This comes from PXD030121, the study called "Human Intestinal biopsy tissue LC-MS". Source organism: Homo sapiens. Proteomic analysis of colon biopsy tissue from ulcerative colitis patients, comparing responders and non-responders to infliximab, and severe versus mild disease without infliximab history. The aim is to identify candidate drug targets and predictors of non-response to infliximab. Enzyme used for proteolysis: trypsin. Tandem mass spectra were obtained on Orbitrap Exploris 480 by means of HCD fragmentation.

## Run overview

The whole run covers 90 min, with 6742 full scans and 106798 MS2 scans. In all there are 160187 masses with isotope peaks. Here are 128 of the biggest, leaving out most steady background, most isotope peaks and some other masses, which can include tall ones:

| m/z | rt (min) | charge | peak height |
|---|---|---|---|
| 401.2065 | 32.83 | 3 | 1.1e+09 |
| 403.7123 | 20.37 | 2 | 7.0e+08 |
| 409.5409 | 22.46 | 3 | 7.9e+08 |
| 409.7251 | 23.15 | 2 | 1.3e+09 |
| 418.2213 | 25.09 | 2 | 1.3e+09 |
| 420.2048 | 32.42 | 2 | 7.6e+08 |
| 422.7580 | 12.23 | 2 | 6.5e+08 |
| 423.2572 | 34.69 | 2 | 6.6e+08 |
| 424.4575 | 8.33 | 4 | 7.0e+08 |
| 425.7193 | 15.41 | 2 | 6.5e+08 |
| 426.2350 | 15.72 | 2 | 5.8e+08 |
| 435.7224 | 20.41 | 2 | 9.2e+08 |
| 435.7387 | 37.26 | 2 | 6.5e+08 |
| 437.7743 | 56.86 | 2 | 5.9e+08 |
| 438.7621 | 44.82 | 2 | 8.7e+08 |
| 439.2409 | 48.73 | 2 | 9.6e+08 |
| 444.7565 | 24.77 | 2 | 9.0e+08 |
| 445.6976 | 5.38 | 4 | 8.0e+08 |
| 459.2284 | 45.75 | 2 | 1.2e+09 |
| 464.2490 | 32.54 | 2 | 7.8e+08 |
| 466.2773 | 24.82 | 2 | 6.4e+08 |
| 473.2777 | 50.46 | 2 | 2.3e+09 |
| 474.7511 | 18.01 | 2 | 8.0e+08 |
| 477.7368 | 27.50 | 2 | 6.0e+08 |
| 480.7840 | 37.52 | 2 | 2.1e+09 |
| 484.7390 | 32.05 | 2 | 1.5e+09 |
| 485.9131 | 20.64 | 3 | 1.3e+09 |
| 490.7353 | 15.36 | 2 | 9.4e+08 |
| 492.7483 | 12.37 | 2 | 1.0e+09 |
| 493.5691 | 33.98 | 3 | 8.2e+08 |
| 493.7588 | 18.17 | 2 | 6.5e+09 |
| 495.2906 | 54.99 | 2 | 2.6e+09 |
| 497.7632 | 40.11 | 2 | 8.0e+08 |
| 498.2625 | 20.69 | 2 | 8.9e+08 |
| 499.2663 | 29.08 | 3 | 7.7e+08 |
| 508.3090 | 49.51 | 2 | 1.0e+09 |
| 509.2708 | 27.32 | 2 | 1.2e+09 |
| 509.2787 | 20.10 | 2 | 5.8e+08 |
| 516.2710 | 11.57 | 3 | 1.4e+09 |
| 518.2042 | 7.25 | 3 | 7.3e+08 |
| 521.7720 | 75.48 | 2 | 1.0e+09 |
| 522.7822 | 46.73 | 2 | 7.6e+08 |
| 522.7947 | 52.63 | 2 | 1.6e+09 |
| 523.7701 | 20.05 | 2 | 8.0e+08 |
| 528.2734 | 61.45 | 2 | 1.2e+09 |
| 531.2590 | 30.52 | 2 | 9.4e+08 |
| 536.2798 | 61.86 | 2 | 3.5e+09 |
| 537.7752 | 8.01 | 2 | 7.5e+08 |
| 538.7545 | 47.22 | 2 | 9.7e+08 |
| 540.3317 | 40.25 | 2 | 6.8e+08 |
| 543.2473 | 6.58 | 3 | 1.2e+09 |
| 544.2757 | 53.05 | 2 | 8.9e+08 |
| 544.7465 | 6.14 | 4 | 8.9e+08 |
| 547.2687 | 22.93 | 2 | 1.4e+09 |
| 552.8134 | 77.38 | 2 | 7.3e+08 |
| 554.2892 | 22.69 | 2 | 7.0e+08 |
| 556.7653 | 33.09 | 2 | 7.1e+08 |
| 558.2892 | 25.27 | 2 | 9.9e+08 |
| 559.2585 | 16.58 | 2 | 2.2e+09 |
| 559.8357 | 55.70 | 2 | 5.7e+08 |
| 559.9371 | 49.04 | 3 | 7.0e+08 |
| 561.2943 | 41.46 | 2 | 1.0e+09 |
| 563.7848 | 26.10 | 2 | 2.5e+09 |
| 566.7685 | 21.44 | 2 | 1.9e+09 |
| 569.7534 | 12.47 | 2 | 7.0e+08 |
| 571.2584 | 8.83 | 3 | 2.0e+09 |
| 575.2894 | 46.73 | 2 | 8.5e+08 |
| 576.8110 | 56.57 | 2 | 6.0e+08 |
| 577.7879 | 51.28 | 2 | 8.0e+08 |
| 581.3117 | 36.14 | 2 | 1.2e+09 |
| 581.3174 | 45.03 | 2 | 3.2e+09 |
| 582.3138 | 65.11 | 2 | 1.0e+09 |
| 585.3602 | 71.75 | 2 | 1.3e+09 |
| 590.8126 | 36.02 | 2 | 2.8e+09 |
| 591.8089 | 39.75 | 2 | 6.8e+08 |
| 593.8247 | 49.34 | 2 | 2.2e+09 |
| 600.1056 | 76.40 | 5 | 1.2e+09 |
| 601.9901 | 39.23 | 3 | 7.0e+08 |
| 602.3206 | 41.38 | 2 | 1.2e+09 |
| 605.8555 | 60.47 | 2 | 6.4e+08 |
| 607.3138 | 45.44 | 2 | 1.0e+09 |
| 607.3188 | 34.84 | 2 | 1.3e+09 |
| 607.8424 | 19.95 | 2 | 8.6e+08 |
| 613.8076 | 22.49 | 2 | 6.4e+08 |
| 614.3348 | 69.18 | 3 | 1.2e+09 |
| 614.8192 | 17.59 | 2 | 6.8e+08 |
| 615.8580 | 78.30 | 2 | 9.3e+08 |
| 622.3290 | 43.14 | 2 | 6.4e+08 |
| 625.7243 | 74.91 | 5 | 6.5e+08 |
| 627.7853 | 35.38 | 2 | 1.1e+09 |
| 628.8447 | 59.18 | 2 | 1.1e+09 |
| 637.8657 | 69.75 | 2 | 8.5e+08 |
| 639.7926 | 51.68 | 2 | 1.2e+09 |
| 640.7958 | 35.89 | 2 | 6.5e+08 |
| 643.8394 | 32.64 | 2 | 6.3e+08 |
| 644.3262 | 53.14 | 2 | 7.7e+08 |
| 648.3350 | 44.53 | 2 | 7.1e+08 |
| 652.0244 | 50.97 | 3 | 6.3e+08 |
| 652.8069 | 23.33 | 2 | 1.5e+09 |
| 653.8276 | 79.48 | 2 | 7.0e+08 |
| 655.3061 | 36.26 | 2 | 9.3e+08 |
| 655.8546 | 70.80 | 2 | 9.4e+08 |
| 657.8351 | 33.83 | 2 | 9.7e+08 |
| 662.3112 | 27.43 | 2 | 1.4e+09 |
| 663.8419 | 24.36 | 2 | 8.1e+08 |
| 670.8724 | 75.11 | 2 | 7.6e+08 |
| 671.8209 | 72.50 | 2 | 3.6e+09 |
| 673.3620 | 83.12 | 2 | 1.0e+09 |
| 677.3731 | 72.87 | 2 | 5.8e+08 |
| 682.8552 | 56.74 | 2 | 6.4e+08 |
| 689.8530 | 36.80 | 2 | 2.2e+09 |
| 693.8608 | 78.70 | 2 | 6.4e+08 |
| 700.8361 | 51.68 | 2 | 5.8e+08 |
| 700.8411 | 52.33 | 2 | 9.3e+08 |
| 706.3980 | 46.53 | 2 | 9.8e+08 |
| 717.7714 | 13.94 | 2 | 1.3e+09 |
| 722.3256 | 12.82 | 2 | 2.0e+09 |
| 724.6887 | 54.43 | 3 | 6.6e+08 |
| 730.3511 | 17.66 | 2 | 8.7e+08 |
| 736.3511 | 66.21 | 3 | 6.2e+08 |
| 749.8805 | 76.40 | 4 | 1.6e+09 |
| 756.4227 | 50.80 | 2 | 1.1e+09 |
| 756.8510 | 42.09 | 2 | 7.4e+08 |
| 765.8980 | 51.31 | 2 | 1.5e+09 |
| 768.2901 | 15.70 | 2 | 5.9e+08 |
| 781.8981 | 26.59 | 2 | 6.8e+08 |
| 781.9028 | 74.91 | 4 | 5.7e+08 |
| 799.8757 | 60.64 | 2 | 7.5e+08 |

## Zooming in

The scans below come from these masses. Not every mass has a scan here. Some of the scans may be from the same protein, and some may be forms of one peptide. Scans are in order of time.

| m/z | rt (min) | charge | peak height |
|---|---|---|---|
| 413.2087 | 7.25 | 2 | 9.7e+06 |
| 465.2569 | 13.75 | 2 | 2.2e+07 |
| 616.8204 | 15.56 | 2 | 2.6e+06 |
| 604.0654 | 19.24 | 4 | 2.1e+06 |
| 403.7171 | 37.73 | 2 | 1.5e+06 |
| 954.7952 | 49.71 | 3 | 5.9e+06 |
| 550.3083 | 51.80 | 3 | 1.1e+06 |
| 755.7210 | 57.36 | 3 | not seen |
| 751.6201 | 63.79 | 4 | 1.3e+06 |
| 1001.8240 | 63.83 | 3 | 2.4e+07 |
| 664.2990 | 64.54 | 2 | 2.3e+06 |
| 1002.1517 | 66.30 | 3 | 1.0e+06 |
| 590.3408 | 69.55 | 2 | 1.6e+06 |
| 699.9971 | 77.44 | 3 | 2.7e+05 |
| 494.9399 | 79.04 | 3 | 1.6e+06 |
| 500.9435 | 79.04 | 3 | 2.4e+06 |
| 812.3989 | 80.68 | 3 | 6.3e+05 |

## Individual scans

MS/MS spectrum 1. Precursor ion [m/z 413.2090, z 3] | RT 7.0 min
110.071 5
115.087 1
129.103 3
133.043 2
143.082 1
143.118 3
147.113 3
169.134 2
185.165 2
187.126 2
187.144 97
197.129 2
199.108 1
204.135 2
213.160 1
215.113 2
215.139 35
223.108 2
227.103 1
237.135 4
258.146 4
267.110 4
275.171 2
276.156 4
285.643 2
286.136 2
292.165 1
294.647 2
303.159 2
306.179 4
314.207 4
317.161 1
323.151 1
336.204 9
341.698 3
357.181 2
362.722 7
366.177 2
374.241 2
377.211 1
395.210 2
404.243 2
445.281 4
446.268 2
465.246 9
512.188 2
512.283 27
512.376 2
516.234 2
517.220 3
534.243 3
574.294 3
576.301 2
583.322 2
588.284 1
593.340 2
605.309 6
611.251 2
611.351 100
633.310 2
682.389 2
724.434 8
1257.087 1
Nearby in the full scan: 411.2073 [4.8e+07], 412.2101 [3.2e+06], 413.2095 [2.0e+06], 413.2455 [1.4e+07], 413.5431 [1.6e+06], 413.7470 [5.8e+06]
Labelled peaks: {"605.309": "y5+", "110.071": "imm. H", "445.281": "y4+", "258.146": "y2-NH3+", "517.220": "b5-NH3+", "129.103": "y1-H2O+", "534.243": "b5+", "147.113": "y1+", "294.647": "y5-NH3++", "275.171": "y2+", "133.043": "imm. C(cam)", "303.159": "y5++", "516.234": "b5-H2O+", "633.310": "b6+", "374.241": "y3+", "317.161": "b6++", "588.284": "y5-NH3+", "323.151": "b3+"}
Shortlist:
1. QHGPNVC[+57.0215]AVQK, probability 0.90
Probably co-isolated: TLVVHEK [z=2] - b2+ 215.139, y2+ 276.156, b3+ 314.207, y4+ 512.283, y5+ 611.351, y6+ 724.434

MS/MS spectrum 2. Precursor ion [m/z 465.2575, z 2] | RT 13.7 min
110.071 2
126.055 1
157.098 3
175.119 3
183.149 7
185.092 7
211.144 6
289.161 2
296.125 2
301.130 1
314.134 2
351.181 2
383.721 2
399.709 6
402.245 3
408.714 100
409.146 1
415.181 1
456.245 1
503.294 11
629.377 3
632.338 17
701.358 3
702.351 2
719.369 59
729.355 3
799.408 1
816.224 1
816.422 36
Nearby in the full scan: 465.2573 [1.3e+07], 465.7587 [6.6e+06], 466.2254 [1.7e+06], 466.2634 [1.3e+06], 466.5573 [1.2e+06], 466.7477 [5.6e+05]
Labelled peaks: {"408.714": "y7++", "719.369": "y6+", "816.422": "y7+", "632.338": "y5+", "503.294": "y4+", "185.092": "PS internal", "183.149": "a2+", "211.144": "b2+", "399.709": "y7-H2O++", "157.098": "PS-CO internal", "701.358": "y6-H2O+", "402.245": "y3+", "175.119": "y1+", "314.134": "PSE internal", "296.125": "PSE-H2O internal", "351.181": "y6-H2O++", "289.161": "y2+", "415.181": "PSET internal"}
Shortlist:
1. IPSETLNR, probability 0.99

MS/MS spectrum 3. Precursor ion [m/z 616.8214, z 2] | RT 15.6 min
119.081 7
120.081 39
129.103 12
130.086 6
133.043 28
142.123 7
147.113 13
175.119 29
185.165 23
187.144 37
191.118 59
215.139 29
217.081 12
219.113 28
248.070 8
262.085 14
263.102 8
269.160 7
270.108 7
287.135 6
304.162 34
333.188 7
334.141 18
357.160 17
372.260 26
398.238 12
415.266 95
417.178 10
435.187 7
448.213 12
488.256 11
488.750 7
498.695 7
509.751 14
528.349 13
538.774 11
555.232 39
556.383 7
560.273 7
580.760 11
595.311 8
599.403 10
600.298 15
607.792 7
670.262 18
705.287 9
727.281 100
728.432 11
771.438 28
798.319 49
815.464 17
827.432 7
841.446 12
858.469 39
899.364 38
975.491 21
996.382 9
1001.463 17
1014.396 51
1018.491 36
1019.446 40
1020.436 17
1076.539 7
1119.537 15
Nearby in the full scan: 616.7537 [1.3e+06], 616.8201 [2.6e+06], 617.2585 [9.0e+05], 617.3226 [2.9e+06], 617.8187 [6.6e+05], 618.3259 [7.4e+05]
Labelled peaks: {"415.266": "y3+", "858.469": "y8+", "187.144": "a2+", "1018.491": "y9+", "215.139": "b2+", "771.438": "y7+", "133.043": "imm. C(cam)", "357.160": "b3-H2O+", "1001.463": "y9-NH3+", "1119.537": "y10+", "509.751": "y9++", "528.349": "y4+", "147.113": "y1+", "398.238": "y3-NH3+", "841.446": "y8-NH3+", "129.103": "y1-H2O+", "705.287": "b7+", "560.273": "y10++", "130.086": "y1-NH3+"}
Shortlist:
1. ITC[+57.0215]SGDALPK[+43.0058]K, probability 0.90

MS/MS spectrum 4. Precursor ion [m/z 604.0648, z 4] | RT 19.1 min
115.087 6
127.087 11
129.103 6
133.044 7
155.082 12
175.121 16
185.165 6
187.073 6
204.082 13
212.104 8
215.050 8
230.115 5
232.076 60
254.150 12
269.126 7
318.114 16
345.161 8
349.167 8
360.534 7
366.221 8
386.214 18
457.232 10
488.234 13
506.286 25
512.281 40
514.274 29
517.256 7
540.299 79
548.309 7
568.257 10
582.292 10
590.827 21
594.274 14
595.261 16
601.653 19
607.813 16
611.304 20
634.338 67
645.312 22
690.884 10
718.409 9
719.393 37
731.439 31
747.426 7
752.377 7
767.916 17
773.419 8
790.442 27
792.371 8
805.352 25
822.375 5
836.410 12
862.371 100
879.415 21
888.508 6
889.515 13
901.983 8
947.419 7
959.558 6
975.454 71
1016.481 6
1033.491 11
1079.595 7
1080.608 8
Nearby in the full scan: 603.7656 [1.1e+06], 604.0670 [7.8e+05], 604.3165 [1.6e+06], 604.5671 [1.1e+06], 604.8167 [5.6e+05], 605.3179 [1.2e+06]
Labelled peaks: {"540.299": "y10++", "634.338": "y12++", "512.281": "y15+++", "719.393": "y14++", "731.439": "y6+", "805.352": "b9-NH3+", "506.286": "y4+", "879.415": "b10+", "590.827": "y11++", "611.304": "b6+", "601.653": "y19+++", "767.916": "y15++", "175.121": "y1+", "594.274": "b6-NH3+", "155.082": "PG internal", "127.087": "PG-CO internal", "1033.491": "b12+", "690.884": "y13++", "901.983": "y19++", "212.104": "PGG internal", "366.221": "y6++", "360.534": "y10+++", "517.256": "b12++", "1079.595": "y10+", "269.126": "PGGG internal", "1016.481": "b12-NH3+"}
Shortlist:
1. MPGGPK[+43.0058]PGGGPGLSTPGGHPKPPHR, probability 0.25
2. [+43.0058]-MPGGPKPGGGPGLSTPGGHPKPPHR, probability 0.10
The site of the modification is ambiguous.

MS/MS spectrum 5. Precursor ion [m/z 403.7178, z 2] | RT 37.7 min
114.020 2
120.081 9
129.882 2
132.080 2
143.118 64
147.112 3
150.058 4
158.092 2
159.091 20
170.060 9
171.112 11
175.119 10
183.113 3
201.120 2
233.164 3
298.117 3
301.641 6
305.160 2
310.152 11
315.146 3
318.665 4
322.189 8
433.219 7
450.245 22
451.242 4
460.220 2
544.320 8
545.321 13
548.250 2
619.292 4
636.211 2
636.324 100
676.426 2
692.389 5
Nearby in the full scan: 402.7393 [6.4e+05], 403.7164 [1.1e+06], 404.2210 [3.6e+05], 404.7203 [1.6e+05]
Labelled peaks: nothing assigned
Shortlist: unassigned

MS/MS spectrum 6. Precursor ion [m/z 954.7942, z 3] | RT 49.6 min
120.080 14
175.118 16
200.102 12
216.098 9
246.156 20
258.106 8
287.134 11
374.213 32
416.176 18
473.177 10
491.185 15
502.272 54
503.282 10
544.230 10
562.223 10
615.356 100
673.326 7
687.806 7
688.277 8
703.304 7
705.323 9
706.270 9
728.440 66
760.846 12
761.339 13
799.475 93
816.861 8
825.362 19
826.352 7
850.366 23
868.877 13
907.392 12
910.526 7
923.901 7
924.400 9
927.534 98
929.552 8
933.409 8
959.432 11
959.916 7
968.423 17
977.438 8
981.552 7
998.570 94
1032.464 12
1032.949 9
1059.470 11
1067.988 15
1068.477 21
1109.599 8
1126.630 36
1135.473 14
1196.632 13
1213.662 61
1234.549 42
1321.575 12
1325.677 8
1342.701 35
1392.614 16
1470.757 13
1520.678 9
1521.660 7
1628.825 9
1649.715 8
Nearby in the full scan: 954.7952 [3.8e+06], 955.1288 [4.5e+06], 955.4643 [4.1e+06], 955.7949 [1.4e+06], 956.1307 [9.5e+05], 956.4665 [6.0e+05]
Labelled peaks: {"615.356": "y5+", "927.534": "y8+", "998.570": "y9+", "799.475": "y7+", "728.440": "y6+", "1213.662": "y11+", "502.272": "y4+", "1234.549": "b14+", "1126.630": "y10+", "1342.701": "y12+", "374.213": "y3+", "246.156": "y2+", "825.362": "b18++", "416.176": "SAQE internal", "968.423": "b21++", "1392.614": "b16+", "175.118": "y1+", "491.185": "b6+", "1135.473": "b13+", "120.080": "imm. F", "1470.757": "y13+", "868.877": "b19++", "1196.632": "y11-NH3+", "1032.464": "b22++", "760.846": "b17++", "200.102": "AQ internal", "1321.575": "b15+", "1059.470": "b23-NH3++", "287.134": "SAQ internal", "473.177": "b6-H2O+", "562.223": "b7+", "706.270": "b9+", "1520.678": "b17+", "924.400": "b20-NH3++", "216.098": "SQ internal", "1628.825": "y15+", "1109.599": "y10-NH3+", "1325.677": "y12-NH3+", "258.106": "QE internal", "1649.715": "b18+", "687.806": "b16-H2O++", "923.901": "b20-H2O++", "959.916": "b21-NH3++", "981.552": "y9-NH3+"}
Shortlist:
1. FGGGGDAGSKGPM[+15.9949]VSAQESQAQAILQQAR, probability 0.99

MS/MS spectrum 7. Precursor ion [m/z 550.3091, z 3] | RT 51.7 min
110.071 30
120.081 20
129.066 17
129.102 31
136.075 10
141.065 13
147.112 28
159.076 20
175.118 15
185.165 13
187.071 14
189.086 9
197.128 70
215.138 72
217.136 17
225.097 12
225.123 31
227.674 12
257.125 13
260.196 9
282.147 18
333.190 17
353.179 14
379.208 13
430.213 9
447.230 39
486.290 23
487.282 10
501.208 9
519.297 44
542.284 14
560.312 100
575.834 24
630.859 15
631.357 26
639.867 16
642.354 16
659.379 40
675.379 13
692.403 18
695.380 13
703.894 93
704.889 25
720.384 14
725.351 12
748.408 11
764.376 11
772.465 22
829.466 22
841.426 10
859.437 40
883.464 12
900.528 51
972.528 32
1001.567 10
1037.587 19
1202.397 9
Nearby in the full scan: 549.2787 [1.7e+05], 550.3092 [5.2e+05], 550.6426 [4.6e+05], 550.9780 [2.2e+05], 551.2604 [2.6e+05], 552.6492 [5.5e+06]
Labelled peaks: {"560.312": "y5+", "703.894": "y13++", "215.138": "a2+", "900.528": "y8+", "519.297": "y9++", "659.379": "y6+", "859.437": "b8-H2O+", "447.230": "y4+", "972.528": "b9-H2O+", "225.123": "b2-H2O+", "110.071": "imm. H", "631.357": "y11-NH3++", "575.834": "y10++", "772.465": "y7+", "159.076": "SA internal", "1037.587": "y9+", "282.147": "b3-H2O+", "129.066": "GA internal", "333.190": "y3+", "642.354": "y6-NH3+", "639.867": "y11++", "175.118": "y1+", "630.859": "y11-H2O++", "353.179": "b4-H2O+", "379.208": "QLH internal", "695.380": "y13-NH3++", "257.125": "GAQ internal", "141.065": "SA-H2O internal", "675.379": "y12++", "430.213": "y4-NH3+"}
Shortlist:
1. ELGAQLHQLVLNSAR, probability 0.99

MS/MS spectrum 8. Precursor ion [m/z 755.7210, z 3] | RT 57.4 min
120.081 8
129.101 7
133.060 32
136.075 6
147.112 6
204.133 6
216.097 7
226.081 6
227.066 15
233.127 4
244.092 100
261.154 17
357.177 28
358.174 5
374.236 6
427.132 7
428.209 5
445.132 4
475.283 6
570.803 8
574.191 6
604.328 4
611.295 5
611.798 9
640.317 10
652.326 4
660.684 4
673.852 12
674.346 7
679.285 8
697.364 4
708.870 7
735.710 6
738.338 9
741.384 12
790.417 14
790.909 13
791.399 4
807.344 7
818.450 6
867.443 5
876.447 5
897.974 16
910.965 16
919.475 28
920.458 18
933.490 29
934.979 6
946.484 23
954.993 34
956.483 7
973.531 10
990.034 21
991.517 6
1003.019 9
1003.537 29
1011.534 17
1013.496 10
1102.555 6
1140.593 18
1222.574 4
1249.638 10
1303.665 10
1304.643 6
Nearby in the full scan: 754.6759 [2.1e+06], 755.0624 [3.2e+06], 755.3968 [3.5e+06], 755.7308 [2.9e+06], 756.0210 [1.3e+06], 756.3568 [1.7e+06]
Labelled peaks: {"244.092": "b2+", "954.993": "y17++", "1003.537": "y10+", "357.177": "b3+", "919.475": "y16++", "946.484": "y17-NH3++", "1140.593": "y11+", "1011.534": "y18++", "261.154": "y3+", "910.965": "y16-NH3++", "227.066": "b2-NH3+", "790.417": "y14++", "1303.665": "y12+", "1003.019": "b17++", "570.803": "y11++", "129.101": "y1-H2O+", "708.870": "y13++", "216.097": "a2+", "475.283": "y5+", "136.075": "imm. Y", "226.081": "b2-H2O+", "374.236": "y4+", "818.450": "y8+", "204.133": "y2+", "147.112": "y1+", "867.443": "y15-NH3++", "428.209": "b4+", "652.326": "y12++", "604.328": "y6+"}
Shortlist:
1. DQLASK[+43.0058]YLYHGQTLETLGGK, probability 0.90

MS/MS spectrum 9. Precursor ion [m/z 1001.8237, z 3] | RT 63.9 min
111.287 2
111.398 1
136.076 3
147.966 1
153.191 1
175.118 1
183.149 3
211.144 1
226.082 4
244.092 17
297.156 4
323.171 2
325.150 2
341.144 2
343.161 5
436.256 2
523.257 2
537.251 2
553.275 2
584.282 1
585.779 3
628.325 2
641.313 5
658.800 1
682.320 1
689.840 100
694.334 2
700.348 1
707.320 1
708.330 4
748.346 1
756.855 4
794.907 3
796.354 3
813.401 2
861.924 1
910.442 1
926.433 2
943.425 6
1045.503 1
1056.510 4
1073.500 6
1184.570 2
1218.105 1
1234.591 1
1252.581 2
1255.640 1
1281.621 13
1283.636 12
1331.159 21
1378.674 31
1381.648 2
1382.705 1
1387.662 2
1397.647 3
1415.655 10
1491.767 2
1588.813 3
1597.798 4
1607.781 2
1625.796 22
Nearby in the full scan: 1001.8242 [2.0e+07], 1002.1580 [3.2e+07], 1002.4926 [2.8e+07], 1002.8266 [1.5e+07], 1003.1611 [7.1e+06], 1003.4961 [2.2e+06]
Labelled peaks: {"689.840": "y11++", "1378.674": "y11+", "1625.796": "b15+", "1331.159": "y23++", "244.092": "b2+", "1281.621": "y10+", "1415.655": "b13+", "943.425": "y7+", "641.313": "y10++", "343.161": "b3+", "1597.798": "a15+", "226.082": "b2-H2O+", "756.855": "b14++", "1056.510": "y8+", "708.330": "b13++", "1588.813": "y13+", "136.076": "imm. Y", "1397.647": "b13-H2O+", "796.354": "y6+", "794.907": "y13++", "183.149": "PL-CO internal", "1607.781": "b15-H2O+", "553.275": "y4+", "325.150": "b3-H2O+", "926.433": "b8+", "813.401": "b15++", "323.171": "PPQ internal", "1491.767": "y12+", "1184.570": "y9+", "1387.662": "a13+", "1252.581": "b12+", "341.144": "PEN internal", "436.256": "LPPQ internal", "910.442": "b17++", "211.144": "PL internal", "1234.591": "b12-H2O+", "682.320": "y5+", "584.282": "PENSR internal", "175.118": "y1+", "861.924": "b16++", "748.346": "b14-NH3++", "1218.105": "y21++"}
Shortlist:
1. ENVPENSRPATGYPLPPQIFNESQYR, probability 0.99

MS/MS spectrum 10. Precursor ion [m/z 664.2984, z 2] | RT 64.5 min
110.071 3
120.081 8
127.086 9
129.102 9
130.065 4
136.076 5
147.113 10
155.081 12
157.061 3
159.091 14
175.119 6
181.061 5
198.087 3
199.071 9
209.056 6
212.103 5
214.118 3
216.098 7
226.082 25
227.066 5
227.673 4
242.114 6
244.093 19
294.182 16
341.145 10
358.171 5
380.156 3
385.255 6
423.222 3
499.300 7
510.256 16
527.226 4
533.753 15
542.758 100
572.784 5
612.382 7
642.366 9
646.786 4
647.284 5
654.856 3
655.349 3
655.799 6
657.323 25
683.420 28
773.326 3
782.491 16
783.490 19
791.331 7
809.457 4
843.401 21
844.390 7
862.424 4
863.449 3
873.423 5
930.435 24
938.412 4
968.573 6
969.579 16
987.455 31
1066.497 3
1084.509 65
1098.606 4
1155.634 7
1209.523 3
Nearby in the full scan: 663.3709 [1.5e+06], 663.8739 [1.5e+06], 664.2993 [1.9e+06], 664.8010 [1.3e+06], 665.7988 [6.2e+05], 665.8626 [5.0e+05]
Labelled peaks: {"542.758": "y9++", "1084.509": "y9+", "987.455": "y8+", "657.323": "y5+", "226.082": "b2-H2O+", "930.435": "y7+", "843.401": "y6+", "244.093": "b2+", "510.256": "y4+", "294.182": "y2+", "533.753": "y9-H2O++", "159.091": "imm. W", "155.081": "PG internal", "341.145": "b3+", "147.113": "y1+", "129.102": "y1-H2O+", "127.086": "PG-CO internal", "120.081": "imm. F", "216.098": "a2+", "242.114": "PGS internal", "227.066": "b2-NH3+", "212.103": "NP internal", "380.156": "b4-H2O+", "1066.497": "y9-H2O+", "423.222": "y3+"}
Shortlist:
1. ENPGSWFSEFK, probability 0.99

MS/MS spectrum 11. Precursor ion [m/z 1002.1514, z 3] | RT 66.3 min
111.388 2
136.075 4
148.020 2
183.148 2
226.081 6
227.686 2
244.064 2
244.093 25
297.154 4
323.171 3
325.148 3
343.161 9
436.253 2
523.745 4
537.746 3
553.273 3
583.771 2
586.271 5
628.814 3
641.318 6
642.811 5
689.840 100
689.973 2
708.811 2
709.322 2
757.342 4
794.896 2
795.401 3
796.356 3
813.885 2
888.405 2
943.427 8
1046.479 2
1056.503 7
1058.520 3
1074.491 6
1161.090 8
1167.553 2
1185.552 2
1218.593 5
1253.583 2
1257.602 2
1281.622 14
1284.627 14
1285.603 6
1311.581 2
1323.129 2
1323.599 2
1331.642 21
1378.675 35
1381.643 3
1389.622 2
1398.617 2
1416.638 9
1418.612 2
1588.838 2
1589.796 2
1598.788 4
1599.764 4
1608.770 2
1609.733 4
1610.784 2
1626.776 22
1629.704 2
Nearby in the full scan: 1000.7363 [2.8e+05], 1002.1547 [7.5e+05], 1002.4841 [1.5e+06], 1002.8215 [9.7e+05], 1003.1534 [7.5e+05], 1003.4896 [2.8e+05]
Compared with scan 9, this peptide measures about 0.98 Da heavier. Shared peaks include scan 9's y7+, y8+, y10+, y10++, y11+, y11++, y13+ and y13++. Moved by the same mass, divided by the ion's charge: scan 9's b12+ to 1253.583, b13+ to 1416.638, b13++ to 708.811, b14++ to 757.342, b15+ to 1626.776.
Labelled peaks: {"689.840": "y11++", "1378.675": "y11+", "244.093": "b2+", "1626.776": "b15+", "1331.642": "y23++", "1281.622": "y10+", "1416.638": "b13+", "343.161": "b3+", "943.427": "y7+", "1161.090": "y20++", "1056.503": "y8+", "226.081": "b2-H2O+", "641.318": "y10++", "1218.593": "y21++", "136.075": "imm. Y", "757.342": "b14++", "1609.733": "b15-NH3+", "1598.788": "a15+", "796.356": "y6+", "553.273": "y4+", "325.148": "b3-H2O+", "323.171": "PPQ internal", "795.401": "y13++ isotope", "1323.129": "y23-NH3++", "708.811": "b13++", "1608.770": "b15-H2O+", "813.885": "b15++", "1253.583": "b12+", "1398.617": "b13-H2O+", "436.253": "LPPQ internal", "1588.838": "y13+", "794.896": "y13++", "1167.553": "y9-NH3+"}
Shortlist:
1. ENVPEN[+0.9840]SRPATGYPLPPQIFNESQYR, probability 0.98

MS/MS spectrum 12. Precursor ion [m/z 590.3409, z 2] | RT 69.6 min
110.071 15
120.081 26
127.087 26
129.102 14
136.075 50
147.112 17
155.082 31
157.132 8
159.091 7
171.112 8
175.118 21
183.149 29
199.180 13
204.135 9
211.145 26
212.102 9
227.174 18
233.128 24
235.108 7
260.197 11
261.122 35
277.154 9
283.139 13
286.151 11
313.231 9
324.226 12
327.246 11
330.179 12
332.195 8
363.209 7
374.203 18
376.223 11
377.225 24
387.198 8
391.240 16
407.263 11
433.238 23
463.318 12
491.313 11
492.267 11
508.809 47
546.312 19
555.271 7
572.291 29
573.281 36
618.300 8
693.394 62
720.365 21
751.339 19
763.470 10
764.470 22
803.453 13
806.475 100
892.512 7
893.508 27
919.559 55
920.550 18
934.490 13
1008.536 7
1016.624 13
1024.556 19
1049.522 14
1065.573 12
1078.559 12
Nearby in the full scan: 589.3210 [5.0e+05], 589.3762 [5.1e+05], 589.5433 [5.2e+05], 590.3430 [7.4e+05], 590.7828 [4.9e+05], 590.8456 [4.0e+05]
Labelled peaks: {"806.475": "y7+", "693.394": "y6+", "919.559": "y8+", "136.075": "imm. Y", "508.809": "y9++", "261.122": "b2+", "120.081": "imm. F", "233.128": "a2+", "433.238": "y4+", "374.203": "b3+", "147.112": "y1+", "129.102": "y1-H2O+", "1016.624": "y9+", "324.226": "PIL internal", "204.135": "y2+", "332.195": "y3+"}
Shortlist:
1. YPILFLTQGK, probability 0.99

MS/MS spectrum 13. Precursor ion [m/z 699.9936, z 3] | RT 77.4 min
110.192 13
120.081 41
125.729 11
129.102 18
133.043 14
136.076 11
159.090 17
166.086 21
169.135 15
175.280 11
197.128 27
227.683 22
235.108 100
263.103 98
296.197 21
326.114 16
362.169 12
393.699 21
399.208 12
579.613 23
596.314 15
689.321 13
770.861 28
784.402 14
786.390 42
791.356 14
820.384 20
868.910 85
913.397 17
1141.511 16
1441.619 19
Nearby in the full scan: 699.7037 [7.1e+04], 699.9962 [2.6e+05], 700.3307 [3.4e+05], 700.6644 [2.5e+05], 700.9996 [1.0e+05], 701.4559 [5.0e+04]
Labelled peaks: {"235.108": "a2+", "263.103": "b2+", "868.910": "y14++", "120.081": "imm. F", "770.861": "y12++", "197.128": "VP internal", "579.613": "y14+++", "296.197": "VPV internal", "820.384": "y13++", "1441.619": "y11+", "129.102": "y1-H2O+", "913.397": "y7+", "1141.511": "y9+", "169.135": "VP-CO internal", "133.043": "imm. C(cam)", "362.169": "b3+", "136.076": "imm. Y"}
Shortlist:
1. DFVPVVYHDLTC[+57.0215]C[+57.0215]LTMK, probability 0.90

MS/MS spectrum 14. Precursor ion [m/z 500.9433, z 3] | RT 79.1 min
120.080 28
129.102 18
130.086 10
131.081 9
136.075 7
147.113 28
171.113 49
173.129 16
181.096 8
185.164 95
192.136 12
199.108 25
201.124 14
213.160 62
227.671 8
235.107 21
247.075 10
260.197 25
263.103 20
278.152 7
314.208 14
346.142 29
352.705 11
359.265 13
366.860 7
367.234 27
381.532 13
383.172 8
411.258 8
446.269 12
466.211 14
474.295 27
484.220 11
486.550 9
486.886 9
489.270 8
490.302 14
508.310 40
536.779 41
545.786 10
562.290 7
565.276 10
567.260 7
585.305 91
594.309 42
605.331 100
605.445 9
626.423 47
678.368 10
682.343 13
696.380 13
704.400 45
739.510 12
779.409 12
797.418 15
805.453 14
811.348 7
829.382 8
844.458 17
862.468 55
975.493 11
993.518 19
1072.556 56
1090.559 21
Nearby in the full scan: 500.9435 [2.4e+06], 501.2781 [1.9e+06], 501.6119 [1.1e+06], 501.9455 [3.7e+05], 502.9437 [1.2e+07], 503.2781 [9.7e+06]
Labelled peaks: {"605.331": "y5+", "185.164": "a2+", "585.305": "y11-H2O++", "213.160": "b2+", "1072.556": "y10-H2O+", "862.468": "y8+", "171.113": "TP-CO internal", "704.400": "y6+", "594.309": "y11++", "536.779": "y10-H2O++", "508.310": "b5+", "346.142": "VMD internal", "147.113": "y1+", "474.295": "y4+", "260.197": "y2+", "199.108": "TP internal", "1090.559": "y10+", "993.518": "y9+", "129.102": "y1-H2O+", "844.458": "y8-H2O+", "173.129": "TV-CO internal", "797.418": "b8+", "805.453": "y7+", "314.208": "b3+", "490.302": "b5-H2O+", "201.124": "TV internal", "359.265": "y3+", "696.380": "b7+", "779.409": "b8-H2O+", "484.220": "PPMGT internal", "352.705": "y6++", "975.493": "y9-H2O+", "247.075": "MD internal", "678.368": "b7-H2O+", "545.786": "y10++", "130.086": "y1-NH3+", "383.172": "PPMG internal", "181.096": "TP-H2O internal", "411.258": "b4+"}
Shortlist:
1. VLTPPMGTVMDVLK, probability 0.99

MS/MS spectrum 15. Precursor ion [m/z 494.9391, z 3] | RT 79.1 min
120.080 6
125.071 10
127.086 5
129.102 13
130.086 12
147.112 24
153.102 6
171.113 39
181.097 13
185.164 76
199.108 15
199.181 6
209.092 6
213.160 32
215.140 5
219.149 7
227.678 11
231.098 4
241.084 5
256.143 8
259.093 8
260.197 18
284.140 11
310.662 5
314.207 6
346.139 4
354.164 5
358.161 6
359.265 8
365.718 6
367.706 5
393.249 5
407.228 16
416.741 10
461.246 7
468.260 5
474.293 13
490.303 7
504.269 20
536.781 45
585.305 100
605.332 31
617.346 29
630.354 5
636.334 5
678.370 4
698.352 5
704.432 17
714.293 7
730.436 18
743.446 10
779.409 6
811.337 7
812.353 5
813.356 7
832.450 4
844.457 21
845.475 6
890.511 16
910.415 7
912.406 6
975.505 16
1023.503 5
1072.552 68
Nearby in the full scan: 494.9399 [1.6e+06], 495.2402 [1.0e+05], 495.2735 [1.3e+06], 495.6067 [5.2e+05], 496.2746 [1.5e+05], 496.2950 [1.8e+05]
Against scan 14, the neutral mass is about 18.01 Da lighter. Shared peaks include that scan's b2+, b3+, y1+, y2+, y3+, y4+ and y5+. Shifted by that mass, divided by the ion's charge: scan 14's b8+ to 779.409, y8+ to 844.457, y9+ to 975.505, y10+ to 1072.552, y10++ to 536.781.
Labelled peaks: {"585.305": "y11++", "185.164": "a2+", "1072.552": "y10+", "536.781": "y10++", "171.113": "TP-CO internal", "213.160": "b2+", "605.332": "y5+", "147.112": "y1+", "844.457": "y8+", "260.197": "y2+", "975.505": "y9+", "199.108": "TP internal", "181.097": "TP-H2O internal", "129.102": "y1-H2O+", "474.293": "y4+", "130.086": "y1-NH3+", "359.265": "y3+", "490.303": "b5-H2O+", "779.409": "b8+", "314.207": "b3+", "393.249": "b4-H2O+", "215.140": "LT internal", "678.370": "b7-H2O+"}
Shortlist:
1. VLTPPMGT[-18.0106]VMDVLK, probability 0.85

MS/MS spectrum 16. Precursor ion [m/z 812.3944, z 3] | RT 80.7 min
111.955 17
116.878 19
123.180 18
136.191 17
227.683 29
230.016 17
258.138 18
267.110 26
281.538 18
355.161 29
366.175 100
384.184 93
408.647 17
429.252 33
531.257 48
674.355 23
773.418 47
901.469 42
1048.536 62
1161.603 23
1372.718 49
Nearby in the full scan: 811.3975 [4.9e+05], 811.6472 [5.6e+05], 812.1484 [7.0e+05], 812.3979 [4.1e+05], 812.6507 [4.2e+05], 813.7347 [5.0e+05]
Labelled peaks: {"1048.536": "y8+", "1372.718": "y11+", "773.418": "y6+", "901.469": "y7+", "355.161": "PEQ internal", "674.355": "y5+"}
Shortlist:
1. IYDWMPEQPNIFQVEQLER, probability 0.90

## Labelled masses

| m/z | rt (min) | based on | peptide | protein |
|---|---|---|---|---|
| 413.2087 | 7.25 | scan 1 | QHGPNVC[+57.0215]AVQK | TGFBI |
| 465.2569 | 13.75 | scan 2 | IPSETLNR | TGFBI |
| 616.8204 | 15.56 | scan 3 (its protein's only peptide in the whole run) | ITC[+57.0215]SGDALPK[+43.0058]K | IGLV3-10 (rests on one peptide) |
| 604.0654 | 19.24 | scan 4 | MPGGPK[+43.0058]PGGGPGLSTPGGHPKPPHR (only a guess) | SFPQ, if the peptide is right |
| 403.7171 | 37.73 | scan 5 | unlabelled | - |
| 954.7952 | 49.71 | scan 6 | FGGGGDAGSKGPM[+15.9949]VSAQESQAQAILQQAR | COL5A1 |
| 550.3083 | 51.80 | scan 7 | ELGAQLHQLVLNSAR | ACAP1 |
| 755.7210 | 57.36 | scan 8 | DQLASK[+43.0058]YLYHGQTLETLGGK | TGFBI |
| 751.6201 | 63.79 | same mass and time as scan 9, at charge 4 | ENVPENSRPATGYPLPPQIFNESQYR | SH3BGRL |
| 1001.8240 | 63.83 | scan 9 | ENVPENSRPATGYPLPPQIFNESQYR | SH3BGRL |
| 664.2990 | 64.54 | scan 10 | ENPGSWFSEFK | COL5A1 |
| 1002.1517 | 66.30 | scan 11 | ENVPEN[+0.9840]SRPATGYPLPPQIFNESQYR | SH3BGRL |
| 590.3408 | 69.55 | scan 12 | YPILFLTQGK | GPCPD1 |
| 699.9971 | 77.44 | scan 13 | DFVPVVYHDLTC[+57.0215]C[+57.0215]LTMK | GPCPD1 |
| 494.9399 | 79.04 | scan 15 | VLTPPMGT[-18.0106]VMDVLK | TGFBI |
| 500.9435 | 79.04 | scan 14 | VLTPPMGTVMDVLK | TGFBI |
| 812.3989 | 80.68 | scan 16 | IYDWMPEQPNIFQVEQLER | GPCPD1 |

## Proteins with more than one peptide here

- Scans 1, 2, 8, 14 and 15: 4 peptides of Transforming growth factor-beta-induced protein ig-h3 (TGFBI, Q15582). These scans cover residues 43-53, 288-295, 442-461 and 497-510 of its 683 residues.
- Scans 6 and 10: 2 peptides of Collagen alpha-1(V) chain (COL5A1, P20908). These scans cover residues 526-554 and 1698-1708 of its 1838 residues.
- Scans 12, 13 and 16: 3 peptides of Glycerophosphocholine phosphodiesterase GPCPD1 (GPCPD1, Q9NPB8). These scans cover residues 366-382, 519-528 and 611-629 of its 672 residues.